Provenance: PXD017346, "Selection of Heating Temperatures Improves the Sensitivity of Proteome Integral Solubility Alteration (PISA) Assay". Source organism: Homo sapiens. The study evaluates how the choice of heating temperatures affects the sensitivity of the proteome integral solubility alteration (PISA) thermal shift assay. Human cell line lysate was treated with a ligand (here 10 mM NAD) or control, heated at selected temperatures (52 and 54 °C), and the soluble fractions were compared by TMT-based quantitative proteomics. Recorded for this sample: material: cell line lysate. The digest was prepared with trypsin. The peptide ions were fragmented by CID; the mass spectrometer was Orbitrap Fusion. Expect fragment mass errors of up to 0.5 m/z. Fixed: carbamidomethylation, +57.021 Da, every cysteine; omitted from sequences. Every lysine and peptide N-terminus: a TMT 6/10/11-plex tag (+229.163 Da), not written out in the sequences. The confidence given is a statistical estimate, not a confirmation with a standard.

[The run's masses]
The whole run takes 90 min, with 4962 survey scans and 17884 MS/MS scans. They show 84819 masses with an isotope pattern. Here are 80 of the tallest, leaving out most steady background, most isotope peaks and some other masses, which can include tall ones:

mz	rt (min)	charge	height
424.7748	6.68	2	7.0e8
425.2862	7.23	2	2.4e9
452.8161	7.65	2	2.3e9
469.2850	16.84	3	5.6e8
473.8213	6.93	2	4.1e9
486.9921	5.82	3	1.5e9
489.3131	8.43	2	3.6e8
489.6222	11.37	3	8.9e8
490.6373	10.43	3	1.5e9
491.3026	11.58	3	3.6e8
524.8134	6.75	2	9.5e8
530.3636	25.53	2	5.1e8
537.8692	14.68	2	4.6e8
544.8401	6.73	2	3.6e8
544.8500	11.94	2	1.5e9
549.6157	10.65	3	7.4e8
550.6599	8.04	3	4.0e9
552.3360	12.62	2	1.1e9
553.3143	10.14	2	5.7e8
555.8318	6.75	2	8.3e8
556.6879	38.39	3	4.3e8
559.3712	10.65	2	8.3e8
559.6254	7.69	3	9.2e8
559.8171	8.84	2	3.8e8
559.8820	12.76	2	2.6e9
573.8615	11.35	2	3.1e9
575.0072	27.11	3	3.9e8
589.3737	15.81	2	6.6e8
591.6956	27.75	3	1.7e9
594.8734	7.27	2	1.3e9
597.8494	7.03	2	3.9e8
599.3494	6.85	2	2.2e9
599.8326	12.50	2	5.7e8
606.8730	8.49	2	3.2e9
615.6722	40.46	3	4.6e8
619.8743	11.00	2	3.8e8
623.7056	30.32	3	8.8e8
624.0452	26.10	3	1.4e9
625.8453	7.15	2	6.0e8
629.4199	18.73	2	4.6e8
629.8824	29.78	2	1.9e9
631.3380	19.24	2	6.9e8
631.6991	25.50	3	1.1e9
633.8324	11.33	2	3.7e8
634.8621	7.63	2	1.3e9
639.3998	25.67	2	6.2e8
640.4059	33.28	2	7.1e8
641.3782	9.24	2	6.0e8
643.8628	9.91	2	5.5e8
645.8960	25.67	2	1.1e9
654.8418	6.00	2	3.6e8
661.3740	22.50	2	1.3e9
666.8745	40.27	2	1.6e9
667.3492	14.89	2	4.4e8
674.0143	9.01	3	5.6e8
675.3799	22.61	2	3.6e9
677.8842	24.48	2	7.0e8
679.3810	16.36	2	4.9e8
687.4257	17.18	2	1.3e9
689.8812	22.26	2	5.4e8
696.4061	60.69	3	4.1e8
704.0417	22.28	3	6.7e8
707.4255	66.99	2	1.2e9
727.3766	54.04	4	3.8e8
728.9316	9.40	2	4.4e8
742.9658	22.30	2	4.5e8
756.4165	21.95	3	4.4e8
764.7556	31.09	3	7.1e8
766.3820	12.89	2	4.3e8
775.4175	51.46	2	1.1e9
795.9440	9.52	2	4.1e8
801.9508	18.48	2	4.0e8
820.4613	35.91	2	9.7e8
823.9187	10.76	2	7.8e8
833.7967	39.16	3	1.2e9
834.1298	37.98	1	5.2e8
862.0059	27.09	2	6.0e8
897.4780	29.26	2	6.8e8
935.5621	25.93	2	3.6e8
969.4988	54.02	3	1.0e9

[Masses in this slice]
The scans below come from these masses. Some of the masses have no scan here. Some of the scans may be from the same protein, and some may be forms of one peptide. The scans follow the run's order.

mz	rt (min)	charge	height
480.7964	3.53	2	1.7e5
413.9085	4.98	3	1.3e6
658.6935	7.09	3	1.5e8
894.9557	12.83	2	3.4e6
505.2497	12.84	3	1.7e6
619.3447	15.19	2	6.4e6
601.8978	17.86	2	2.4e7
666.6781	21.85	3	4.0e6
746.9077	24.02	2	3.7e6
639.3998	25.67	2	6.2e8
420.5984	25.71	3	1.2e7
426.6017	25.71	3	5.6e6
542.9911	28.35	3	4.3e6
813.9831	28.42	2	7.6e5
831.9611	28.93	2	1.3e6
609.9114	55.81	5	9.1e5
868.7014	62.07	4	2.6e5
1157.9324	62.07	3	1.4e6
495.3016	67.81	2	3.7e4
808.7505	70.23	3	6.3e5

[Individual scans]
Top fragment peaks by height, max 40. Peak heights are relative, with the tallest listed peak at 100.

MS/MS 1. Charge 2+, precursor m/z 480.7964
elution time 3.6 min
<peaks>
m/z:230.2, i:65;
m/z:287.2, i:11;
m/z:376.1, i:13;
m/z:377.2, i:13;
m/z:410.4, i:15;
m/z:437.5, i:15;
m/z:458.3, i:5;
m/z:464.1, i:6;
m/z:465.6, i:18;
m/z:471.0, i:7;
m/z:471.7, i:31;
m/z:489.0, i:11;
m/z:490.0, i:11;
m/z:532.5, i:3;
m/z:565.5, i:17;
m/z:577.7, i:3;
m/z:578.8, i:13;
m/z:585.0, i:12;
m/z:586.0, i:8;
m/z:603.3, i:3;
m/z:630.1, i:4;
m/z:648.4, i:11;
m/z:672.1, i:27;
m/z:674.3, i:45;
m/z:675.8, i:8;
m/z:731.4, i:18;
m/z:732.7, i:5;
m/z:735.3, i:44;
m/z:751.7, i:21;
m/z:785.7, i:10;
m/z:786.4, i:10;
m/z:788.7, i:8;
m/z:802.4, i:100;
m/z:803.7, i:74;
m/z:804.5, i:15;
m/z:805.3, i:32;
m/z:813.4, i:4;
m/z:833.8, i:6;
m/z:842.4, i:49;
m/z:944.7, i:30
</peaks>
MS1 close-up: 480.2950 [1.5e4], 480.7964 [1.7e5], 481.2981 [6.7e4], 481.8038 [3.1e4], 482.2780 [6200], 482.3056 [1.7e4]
Best candidate: no confident match

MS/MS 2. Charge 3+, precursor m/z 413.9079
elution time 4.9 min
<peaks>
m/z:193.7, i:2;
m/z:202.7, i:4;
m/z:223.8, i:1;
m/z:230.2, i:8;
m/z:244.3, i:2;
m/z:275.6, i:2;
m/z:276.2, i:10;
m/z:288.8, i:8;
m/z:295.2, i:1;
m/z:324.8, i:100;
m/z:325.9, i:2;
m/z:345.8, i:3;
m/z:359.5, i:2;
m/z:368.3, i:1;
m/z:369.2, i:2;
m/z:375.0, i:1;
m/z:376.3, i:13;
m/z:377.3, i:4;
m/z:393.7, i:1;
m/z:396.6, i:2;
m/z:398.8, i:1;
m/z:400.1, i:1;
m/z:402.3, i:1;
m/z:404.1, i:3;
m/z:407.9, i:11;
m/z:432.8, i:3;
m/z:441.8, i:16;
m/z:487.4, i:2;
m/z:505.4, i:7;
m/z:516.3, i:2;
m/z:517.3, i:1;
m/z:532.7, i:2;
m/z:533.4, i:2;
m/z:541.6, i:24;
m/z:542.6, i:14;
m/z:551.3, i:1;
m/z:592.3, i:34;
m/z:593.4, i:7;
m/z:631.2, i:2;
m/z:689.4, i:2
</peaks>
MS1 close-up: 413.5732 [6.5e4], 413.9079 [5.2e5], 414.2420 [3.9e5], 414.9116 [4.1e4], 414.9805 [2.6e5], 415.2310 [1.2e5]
Best candidate: GAFSGSGAK - 95%
Peak labels:
y5(2+)	324.8
y1	376.3
y1 M+1	377.3
parent-H2O(3+)	407.9
y7(2+)	441.8
b3	505.4
b4	592.3
b4 M+1	593.4

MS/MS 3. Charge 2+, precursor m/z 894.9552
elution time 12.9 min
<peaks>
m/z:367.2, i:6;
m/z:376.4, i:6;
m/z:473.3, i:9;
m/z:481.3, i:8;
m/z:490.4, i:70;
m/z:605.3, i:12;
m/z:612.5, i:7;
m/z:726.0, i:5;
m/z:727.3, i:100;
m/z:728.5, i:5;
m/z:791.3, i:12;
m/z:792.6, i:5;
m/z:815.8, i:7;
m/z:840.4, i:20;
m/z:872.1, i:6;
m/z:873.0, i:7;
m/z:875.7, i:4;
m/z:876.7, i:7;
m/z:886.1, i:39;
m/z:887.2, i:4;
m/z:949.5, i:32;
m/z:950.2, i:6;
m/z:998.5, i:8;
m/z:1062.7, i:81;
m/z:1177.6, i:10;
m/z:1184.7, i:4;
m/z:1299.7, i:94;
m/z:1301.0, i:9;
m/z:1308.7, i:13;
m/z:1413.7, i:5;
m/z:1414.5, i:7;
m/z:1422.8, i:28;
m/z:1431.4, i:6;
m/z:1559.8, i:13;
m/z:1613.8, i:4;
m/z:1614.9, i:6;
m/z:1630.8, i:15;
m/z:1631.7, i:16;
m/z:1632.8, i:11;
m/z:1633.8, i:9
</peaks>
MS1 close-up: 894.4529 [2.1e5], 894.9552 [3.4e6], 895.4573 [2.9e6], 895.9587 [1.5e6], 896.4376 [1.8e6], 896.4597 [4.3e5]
Best candidate: HNMDIGTWDNK - 99%
Peak labels:
b1	367.2
y1	376.4
y2-NH3	473.3
b2	481.3
y2	490.4
y3	605.3
b3	612.5
b4	727.3
b4 M+1	728.5
y4	791.3
b5	840.4
parent-H2O(2+)	886.1
y6	949.5
b7	998.5
y7	1062.7
y8	1177.6
b8	1184.7
b9	1299.7
y9	1308.7
b10	1413.7
y10	1422.8

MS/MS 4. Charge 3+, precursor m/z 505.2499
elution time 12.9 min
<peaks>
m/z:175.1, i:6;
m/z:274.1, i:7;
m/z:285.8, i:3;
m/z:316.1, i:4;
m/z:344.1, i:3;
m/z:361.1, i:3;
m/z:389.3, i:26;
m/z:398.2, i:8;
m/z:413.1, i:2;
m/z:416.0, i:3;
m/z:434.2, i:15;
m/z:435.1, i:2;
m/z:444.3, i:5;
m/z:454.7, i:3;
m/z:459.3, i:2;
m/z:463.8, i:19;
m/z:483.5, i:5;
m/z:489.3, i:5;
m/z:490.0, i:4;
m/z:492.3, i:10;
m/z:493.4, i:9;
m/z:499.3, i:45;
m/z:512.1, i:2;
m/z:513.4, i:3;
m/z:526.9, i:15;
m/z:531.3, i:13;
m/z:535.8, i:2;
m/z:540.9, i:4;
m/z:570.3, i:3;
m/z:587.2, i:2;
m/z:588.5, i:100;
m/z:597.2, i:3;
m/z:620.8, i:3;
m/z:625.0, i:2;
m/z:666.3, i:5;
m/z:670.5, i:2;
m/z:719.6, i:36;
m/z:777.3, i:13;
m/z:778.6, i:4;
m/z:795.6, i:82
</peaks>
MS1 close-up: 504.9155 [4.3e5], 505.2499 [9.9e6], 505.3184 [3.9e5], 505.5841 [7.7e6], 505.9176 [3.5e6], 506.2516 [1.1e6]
Best candidate: TLSGMES(-h2o)YCVR - 75%; or TLSGME(-h2o)SYCVR - 15%
Peak labels under the best match:
y1	175.1
y2	274.1
y6-H2O(2+)	389.3
y6(2+)	398.2
y3	434.2
y3 M+1	435.1
b2	444.3
b7(2+)	459.3
y7(2+)	463.8
y8(2+)	492.3
parent-H2O(3+)	499.3
b3-H2O	513.4
y9-H2O(2+)	526.9
b3	531.3
y9(2+)	535.8
b8(2+)	540.9
b4-H2O	570.3
b4	588.5
y4	597.2
b9(2+)	620.8
y5	666.3
b5	719.6
y6-H2O	777.3

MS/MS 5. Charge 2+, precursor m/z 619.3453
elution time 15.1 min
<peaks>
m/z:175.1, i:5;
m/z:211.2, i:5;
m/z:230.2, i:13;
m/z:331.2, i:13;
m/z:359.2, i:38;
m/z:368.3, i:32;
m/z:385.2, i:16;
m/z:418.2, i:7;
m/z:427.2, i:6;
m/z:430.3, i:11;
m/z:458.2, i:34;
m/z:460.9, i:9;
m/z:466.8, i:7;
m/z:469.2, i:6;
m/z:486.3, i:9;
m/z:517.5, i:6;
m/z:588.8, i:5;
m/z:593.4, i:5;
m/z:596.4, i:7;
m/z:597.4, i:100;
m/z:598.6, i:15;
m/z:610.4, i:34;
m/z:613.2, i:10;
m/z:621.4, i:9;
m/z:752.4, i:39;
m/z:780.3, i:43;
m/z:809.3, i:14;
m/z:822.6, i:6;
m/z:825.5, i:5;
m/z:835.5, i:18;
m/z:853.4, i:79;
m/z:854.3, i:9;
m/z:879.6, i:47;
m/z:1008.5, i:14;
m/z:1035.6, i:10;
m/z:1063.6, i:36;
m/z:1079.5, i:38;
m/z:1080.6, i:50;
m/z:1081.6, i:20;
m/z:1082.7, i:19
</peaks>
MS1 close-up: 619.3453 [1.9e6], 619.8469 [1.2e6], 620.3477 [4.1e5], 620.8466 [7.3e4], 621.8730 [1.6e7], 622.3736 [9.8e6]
Best candidate: EVYMTPLR - 99%
Peak labels:
y1	175.1
a1	331.2
b1	359.2
y3	385.2
a2	430.3
b2	458.2
y4-NH3	469.2
y4	486.3
a3	593.4
parent-H2O(2+)	610.4
b3	621.4
b4	752.4
y6	780.3
a5	825.5
b5-H2O	835.5
b5	853.4
b5 M+1	854.3
y7	879.6
a7	1035.6
b7	1063.6

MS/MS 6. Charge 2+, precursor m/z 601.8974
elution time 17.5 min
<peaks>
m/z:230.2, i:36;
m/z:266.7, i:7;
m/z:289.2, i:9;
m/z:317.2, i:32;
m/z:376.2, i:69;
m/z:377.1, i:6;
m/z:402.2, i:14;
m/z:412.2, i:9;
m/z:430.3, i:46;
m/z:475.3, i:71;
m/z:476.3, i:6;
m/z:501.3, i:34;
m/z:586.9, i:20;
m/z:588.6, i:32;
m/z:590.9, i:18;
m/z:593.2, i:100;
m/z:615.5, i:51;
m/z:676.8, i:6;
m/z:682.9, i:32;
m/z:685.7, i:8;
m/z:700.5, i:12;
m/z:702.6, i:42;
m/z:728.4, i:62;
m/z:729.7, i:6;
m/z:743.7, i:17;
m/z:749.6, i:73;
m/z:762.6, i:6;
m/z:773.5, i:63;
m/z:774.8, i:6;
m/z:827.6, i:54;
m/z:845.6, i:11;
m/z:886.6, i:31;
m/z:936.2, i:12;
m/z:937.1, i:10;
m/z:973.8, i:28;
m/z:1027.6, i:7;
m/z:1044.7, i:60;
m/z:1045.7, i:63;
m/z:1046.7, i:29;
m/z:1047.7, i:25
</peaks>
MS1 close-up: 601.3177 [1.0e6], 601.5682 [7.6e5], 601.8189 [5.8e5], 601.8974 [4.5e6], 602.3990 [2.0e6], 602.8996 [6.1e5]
Best candidate: SIANIVK - 99%
Peak labels:
a1	289.2
b1	317.2
y1	376.2
y1 M+1	377.1
a2	402.2
b2-H2O	412.2
b2	430.3
y2	475.3
y2 M+1	476.3
b3	501.3
y3	588.6
parent-H2O(2+)	593.2
b4	615.5
a5	700.5
y4	702.6
b5	728.4
y5	773.5
b6	827.6
y6	886.6

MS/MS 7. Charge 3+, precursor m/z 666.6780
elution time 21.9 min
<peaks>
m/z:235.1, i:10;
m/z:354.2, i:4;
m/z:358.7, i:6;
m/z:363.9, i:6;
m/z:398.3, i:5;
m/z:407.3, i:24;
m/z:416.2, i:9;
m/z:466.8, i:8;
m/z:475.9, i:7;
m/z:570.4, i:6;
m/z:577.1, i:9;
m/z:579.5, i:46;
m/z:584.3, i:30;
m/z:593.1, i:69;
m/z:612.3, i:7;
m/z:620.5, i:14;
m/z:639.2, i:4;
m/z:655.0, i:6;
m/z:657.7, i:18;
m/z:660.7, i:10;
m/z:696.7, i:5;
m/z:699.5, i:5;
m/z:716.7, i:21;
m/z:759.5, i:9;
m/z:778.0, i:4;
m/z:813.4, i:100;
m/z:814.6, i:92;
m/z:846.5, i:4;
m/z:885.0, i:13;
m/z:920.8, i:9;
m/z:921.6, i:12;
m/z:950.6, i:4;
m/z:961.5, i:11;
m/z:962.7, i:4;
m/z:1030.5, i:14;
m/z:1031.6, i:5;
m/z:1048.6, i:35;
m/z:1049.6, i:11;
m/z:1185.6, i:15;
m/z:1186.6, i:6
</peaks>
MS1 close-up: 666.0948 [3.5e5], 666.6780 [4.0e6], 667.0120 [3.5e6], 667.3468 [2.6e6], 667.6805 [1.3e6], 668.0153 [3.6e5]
Best candidate: PWVSDFSHPHYLAGR - 99%
Peak labels:
y6(2+)	358.7
y7(2+)	407.3
y4	416.2
y8(2+)	475.9
y5	579.5
a3	584.3
y10(2+)	593.1
b3	612.3
parent-H2O(3+)	660.7
b4	699.5
y6	716.7
y7	813.4
y8	950.6
b6	961.5
b6 M+1	962.7
b7-H2O	1030.5
b7-H2O M+1	1031.6
b7	1048.6
b7 M+1	1049.6
b8	1185.6
b8 M+1	1186.6

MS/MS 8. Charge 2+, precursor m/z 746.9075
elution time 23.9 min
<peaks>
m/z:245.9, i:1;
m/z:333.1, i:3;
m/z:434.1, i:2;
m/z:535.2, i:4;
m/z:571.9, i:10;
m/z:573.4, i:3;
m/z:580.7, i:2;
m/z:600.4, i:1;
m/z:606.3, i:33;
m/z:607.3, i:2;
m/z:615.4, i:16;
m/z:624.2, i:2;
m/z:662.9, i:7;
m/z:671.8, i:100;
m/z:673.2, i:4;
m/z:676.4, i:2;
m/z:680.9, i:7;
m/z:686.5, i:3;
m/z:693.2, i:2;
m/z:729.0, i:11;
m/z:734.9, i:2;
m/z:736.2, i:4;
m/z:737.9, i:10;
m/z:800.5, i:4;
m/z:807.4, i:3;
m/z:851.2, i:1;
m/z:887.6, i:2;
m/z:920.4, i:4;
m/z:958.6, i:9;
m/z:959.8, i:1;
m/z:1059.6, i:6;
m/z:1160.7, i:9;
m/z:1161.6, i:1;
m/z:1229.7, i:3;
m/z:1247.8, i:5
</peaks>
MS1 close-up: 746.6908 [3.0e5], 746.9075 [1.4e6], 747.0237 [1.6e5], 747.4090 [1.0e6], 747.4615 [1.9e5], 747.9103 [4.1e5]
Best candidate: ETLLNSATTSLN - 99%
Peak labels:
y3	333.1
y5	535.2
b3	573.4
y6	606.3
y6 M+1	607.3
y7-NH3	676.4
b4	686.5
parent-H2O(2+)	737.9
b5	800.5
y8	807.4
b6	887.6
y9	920.4
b7	958.6
b7 M+1	959.8
b8	1059.6
b9	1160.7
b9 M+1	1161.6
b10-H2O	1229.7
b10	1247.8

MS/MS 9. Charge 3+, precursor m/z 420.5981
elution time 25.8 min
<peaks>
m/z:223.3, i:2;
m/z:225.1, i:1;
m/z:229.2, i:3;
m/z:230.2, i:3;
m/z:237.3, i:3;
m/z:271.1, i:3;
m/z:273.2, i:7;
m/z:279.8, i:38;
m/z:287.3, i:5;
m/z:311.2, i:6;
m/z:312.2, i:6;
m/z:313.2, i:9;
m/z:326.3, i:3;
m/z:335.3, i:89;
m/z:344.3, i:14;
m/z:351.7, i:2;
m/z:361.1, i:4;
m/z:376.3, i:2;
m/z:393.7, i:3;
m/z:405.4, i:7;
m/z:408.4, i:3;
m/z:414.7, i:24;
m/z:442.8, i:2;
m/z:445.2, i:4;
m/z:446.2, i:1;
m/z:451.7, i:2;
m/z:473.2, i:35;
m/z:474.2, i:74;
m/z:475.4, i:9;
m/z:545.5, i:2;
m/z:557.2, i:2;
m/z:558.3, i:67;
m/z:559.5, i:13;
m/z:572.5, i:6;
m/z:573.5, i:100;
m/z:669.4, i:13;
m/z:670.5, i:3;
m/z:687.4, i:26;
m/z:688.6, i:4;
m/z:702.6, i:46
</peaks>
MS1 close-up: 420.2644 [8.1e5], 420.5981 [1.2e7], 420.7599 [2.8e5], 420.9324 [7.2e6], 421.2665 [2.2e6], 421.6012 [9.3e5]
Best candidate: MLVELS(-h2o)K - 90%
Peak labels:
y2(2+)	223.3
y3(2+)	279.8
y4-H2O(2+)	335.3
y4(2+)	344.3
b4(2+)	351.7
b1	361.1
y1	376.3
y5(2+)	393.7
b5(2+)	408.4
parent-H2O(3+)	414.7
y2	445.2
b2	474.2
b2 M+1	475.4
y3	558.3
y3 M+1	559.5
y4-H2O	669.4
y4-H2O M+1	670.5
y4	687.4
y4 M+1	688.6

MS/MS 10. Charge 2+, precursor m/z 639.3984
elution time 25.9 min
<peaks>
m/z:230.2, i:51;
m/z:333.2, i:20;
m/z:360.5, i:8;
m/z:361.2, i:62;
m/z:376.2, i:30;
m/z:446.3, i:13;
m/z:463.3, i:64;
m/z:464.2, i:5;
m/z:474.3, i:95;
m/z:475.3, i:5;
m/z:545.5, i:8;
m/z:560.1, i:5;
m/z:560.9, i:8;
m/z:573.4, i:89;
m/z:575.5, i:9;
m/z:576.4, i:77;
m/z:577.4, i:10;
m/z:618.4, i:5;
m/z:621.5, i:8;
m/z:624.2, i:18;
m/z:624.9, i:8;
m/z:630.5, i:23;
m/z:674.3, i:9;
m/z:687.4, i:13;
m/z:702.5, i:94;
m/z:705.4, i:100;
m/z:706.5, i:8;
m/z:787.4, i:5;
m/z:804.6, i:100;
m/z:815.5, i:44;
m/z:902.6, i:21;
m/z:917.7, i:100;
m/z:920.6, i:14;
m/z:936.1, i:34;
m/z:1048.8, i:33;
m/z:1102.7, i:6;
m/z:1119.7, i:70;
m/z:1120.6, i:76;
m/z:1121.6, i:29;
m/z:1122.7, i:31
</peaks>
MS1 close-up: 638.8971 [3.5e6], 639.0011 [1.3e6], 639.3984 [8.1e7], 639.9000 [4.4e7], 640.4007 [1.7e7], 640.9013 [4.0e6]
Against scan 9, this peptide measures about 18.01 Da heavier. Shared peaks include scan 9's b1, b2 and y1. Shifted by that mass: scan 9's y2 to 463.3, y3 to 576.4, y4 to 705.4.
Best candidate: MLVELSK - 99%
Peak labels:
a1	333.2
b1	361.2
y1	376.2
a2 or y2-NH3	446.3
y2	463.3
y2 M+1	464.2
b2	474.3
b2 M+1	475.3
a3	545.5
b3	573.4
y3	576.4
y3 M+1	577.4
parent-H2O(2+)	630.5
a4	674.3
y4-H2O	687.4
b4	702.5
y4	705.4
y4 M+1	706.5
y5	804.6
b5	815.5
b6	902.6
y6	917.7

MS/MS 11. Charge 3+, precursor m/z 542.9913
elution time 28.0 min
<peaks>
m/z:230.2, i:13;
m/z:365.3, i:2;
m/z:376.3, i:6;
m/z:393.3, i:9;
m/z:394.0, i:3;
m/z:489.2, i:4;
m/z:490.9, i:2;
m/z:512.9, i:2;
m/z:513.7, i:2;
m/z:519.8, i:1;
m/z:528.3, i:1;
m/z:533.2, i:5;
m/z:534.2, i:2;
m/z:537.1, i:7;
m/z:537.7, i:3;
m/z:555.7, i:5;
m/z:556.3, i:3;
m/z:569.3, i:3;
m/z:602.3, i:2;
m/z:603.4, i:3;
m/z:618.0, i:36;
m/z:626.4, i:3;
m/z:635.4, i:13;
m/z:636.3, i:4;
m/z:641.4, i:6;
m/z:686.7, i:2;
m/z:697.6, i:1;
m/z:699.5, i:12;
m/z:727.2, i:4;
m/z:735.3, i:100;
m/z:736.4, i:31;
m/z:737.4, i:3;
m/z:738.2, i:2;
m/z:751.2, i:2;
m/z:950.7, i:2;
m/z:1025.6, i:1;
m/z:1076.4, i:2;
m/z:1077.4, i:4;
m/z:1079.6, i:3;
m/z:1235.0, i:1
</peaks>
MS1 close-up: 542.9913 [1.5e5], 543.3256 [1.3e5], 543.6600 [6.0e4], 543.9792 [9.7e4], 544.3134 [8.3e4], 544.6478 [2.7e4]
Best candidate: YPIREDLLK plus a sodium ion in place of a proton (+21.982 Da), site not determined - 90%
Peak labels:
a1	365.3
y1	376.3
b1	393.3
y2	489.2
y6(2+)	512.9
parent-H2O(3+)	537.1
y7(2+)	569.3
y3	602.3
b3	603.4
y8(2+)	618.0
b8(2+)	626.4
y4-H2O	699.5
b6	1025.6

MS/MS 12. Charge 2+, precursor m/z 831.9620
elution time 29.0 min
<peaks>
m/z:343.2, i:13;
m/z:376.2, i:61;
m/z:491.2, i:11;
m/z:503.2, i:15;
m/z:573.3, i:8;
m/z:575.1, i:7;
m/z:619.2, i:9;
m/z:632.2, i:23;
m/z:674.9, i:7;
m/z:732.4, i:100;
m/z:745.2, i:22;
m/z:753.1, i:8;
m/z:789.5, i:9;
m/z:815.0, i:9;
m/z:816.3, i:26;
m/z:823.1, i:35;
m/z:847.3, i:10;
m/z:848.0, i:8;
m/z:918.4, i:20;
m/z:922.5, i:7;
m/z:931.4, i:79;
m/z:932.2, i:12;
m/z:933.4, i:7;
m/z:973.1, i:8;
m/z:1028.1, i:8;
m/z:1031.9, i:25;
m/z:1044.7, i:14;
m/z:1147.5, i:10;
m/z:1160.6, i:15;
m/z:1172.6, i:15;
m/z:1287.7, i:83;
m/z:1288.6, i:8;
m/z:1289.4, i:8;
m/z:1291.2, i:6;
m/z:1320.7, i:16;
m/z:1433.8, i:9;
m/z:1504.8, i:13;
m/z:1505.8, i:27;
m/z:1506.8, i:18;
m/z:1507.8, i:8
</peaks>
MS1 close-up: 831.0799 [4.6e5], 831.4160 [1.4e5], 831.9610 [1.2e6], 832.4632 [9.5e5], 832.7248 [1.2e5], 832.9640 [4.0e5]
Best candidate: LCELADLQDK - 99%
Peak labels:
b1	343.2
y1	376.2
y2	491.2
b2	503.2
y3	619.2
b3	632.2
y4	732.4
b5	816.3
parent-H2O(2+)	823.1
y5	847.3
y6	918.4
b6	931.4
y8	1160.6
b8	1172.6
b9	1287.7
b9 M+1	1288.6
y9	1320.7

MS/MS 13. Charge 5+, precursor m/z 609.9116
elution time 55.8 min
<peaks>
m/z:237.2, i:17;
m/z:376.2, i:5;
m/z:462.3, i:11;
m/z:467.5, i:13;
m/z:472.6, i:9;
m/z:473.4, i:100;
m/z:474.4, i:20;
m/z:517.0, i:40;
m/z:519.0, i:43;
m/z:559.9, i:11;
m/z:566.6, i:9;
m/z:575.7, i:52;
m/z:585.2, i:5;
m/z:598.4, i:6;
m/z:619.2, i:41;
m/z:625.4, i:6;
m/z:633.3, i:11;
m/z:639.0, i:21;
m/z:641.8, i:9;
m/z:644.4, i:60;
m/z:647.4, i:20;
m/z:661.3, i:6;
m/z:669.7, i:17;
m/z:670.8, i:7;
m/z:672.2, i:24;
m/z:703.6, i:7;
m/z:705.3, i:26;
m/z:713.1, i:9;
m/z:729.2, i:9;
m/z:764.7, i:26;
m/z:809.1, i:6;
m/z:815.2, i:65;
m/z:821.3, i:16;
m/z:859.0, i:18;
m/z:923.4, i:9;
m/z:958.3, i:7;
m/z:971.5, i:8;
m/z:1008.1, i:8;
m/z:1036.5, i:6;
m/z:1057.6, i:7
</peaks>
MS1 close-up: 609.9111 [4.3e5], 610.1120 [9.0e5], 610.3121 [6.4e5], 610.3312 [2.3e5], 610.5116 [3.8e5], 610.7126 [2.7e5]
Best candidate: SQMESMLISGYALNCVVGSQGMPK - 90%
Peak labels:
y2(2+)	237.2
y1	376.2
b6(2+)	462.3
y7(2+)	467.5
y2	473.4
y2 M+1	474.4
y8(2+)	517.0
b7(2+)	519.0
y9(2+)	566.6
b9(2+)	619.2
y4-NH3	644.4
b10(2+)	647.4
y4	661.3
y11(2+)	703.6
b4	705.3
b12(2+)	764.7
b13(2+)	821.3
b6	923.4
b15(2+)	958.3
b7	1036.5

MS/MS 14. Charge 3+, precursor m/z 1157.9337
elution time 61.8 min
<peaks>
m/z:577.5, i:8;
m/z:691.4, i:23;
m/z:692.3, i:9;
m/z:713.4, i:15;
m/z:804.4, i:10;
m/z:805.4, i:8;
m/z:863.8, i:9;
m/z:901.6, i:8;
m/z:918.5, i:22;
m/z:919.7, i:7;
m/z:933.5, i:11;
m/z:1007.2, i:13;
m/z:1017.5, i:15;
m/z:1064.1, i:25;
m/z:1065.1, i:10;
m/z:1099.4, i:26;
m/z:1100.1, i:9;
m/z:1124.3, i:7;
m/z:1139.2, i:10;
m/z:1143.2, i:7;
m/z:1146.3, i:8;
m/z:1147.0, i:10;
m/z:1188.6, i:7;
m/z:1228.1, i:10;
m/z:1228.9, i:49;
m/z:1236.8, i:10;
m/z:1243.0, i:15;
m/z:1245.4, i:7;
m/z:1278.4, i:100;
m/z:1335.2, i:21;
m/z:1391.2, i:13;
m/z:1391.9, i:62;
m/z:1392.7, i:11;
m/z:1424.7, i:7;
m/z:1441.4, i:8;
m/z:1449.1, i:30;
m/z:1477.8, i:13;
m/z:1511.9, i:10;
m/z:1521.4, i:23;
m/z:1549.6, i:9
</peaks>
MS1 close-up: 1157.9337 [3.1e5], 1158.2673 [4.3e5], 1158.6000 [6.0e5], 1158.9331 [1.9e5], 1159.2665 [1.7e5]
Best candidate: PVAHIDQFTADMLGSAELAEEVNLNGSGK - 90%
Peak labels:
y4	577.5
y5	691.4
y5 M+1	692.3
y6	804.4
b14(2+)	863.8
y7-NH3	901.6
y7	918.5
b16-H2O(2+)	933.5
b17(2+)	1007.2
y8	1017.5
b19(2+)	1099.4
y9	1146.3
b21(2+)	1228.1
b24(2+)	1391.2
b11	1424.7

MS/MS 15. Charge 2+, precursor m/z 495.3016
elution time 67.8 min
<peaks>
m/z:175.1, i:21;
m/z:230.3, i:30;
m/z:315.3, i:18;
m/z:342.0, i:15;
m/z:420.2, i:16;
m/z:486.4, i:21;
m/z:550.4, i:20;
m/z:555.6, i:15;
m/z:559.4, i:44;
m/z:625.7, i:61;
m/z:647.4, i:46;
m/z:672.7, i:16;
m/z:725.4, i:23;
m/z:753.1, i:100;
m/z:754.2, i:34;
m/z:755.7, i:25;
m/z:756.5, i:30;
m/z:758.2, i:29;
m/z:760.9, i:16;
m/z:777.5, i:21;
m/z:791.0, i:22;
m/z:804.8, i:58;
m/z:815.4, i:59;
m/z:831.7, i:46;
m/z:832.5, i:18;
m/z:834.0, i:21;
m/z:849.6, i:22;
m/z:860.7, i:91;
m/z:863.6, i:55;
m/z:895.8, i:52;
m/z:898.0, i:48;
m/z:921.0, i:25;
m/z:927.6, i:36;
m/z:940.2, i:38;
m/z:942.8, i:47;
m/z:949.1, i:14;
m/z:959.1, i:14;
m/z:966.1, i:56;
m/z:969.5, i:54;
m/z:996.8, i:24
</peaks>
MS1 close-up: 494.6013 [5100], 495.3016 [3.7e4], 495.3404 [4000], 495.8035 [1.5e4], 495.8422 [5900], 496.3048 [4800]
Best candidate: no reliable match

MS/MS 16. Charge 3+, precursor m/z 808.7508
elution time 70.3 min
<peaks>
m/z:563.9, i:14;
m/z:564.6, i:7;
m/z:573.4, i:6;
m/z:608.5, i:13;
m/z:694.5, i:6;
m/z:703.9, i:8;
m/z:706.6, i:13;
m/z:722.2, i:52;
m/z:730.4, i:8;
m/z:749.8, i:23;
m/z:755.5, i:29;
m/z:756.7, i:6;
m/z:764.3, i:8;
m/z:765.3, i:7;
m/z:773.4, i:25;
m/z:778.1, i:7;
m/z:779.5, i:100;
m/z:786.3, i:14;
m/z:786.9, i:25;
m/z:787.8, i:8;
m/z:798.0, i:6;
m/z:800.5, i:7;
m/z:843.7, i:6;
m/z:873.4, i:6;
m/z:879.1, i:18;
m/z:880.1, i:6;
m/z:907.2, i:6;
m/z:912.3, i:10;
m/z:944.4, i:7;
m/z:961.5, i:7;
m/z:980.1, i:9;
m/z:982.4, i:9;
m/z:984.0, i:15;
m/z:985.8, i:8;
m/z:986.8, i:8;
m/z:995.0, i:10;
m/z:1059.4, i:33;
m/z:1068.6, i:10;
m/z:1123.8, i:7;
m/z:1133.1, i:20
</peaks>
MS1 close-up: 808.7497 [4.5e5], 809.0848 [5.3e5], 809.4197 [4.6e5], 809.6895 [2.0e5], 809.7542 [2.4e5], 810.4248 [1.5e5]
Best candidate: ASGATILSTLANLEGEETFEAA - 60%
Peak labels:
b11(2+)	608.5
b13(2+)	722.2
b6	730.4
b14(2+)	786.9
b7	843.7
y9	982.4
b18(2+)	995.0
b19-H2O(2+)	1059.4
b20(2+)	1133.1

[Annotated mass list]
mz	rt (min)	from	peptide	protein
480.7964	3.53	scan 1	no label	-
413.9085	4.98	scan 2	GAFSGSGAK	CNDP2
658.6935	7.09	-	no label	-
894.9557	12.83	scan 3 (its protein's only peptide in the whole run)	HNMDIGTWDNK	YTHDF2 (or a close relative) (rests on one peptide)
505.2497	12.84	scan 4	TLSGMES(-h2o)YCVR (site uncertain)	CCT4
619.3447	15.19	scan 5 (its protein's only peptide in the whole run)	EVYMTPLR	NCAPG (rests on one peptide)
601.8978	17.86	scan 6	SIANIVK	TCP1
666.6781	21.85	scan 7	PWVSDFSHPHYLAGR	CNDP2
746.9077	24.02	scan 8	ETLLNSATTSLN	CCT4
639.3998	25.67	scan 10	MLVELSK	CCT4
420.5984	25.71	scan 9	MLVELS(-h2o)K	CCT4
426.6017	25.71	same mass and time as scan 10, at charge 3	MLVELSK	CCT4
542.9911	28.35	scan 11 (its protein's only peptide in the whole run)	YPIREDLLK + a sodium ion in place of a proton (+21.982 Da) (site open)	DERA (rests on one peptide)
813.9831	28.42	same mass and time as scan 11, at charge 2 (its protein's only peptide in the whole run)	YPIREDLLK with a sodium ion in place of a proton (+21.982 Da) (unlocalised)	DERA (rests on one peptide)
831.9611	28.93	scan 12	LCELADLQDK	TCP1
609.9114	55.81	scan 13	SQMESMLISGYALNCVVGSQGMPK	TCP1
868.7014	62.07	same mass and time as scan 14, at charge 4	PVAHIDQFTADMLGSAELAEEVNLNGSGK	CCT4
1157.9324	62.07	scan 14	PVAHIDQFTADMLGSAELAEEVNLNGSGK	CCT4
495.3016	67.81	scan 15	no label	-
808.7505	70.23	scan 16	ASGATILSTLANLEGEETFEAA (uncertain)	TCP1, if the peptide is right

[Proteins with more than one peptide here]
- Scans 2 and 7: 2 peptides of Cytosolic non-specific dipeptidase (CNDP2, Q96KP4). These scans cover residues 321-329 and 384-398 of its 475 residues.
- Scans 4, 8, 9, 10 and 14: 4 peptides of T-complex protein 1 subunit delta (CCT4, P50991). These scans cover residues 90-96, 161-172, 344-372 and 442-452 of its 539 residues.
- Scans 6, 12 and 13: 3 peptides of T-complex protein 1 subunit alpha (TCP1, P17987). These scans cover residues 27-33, 75-84 and 204-227 of its 556 residues. Scan 16 may belong here too.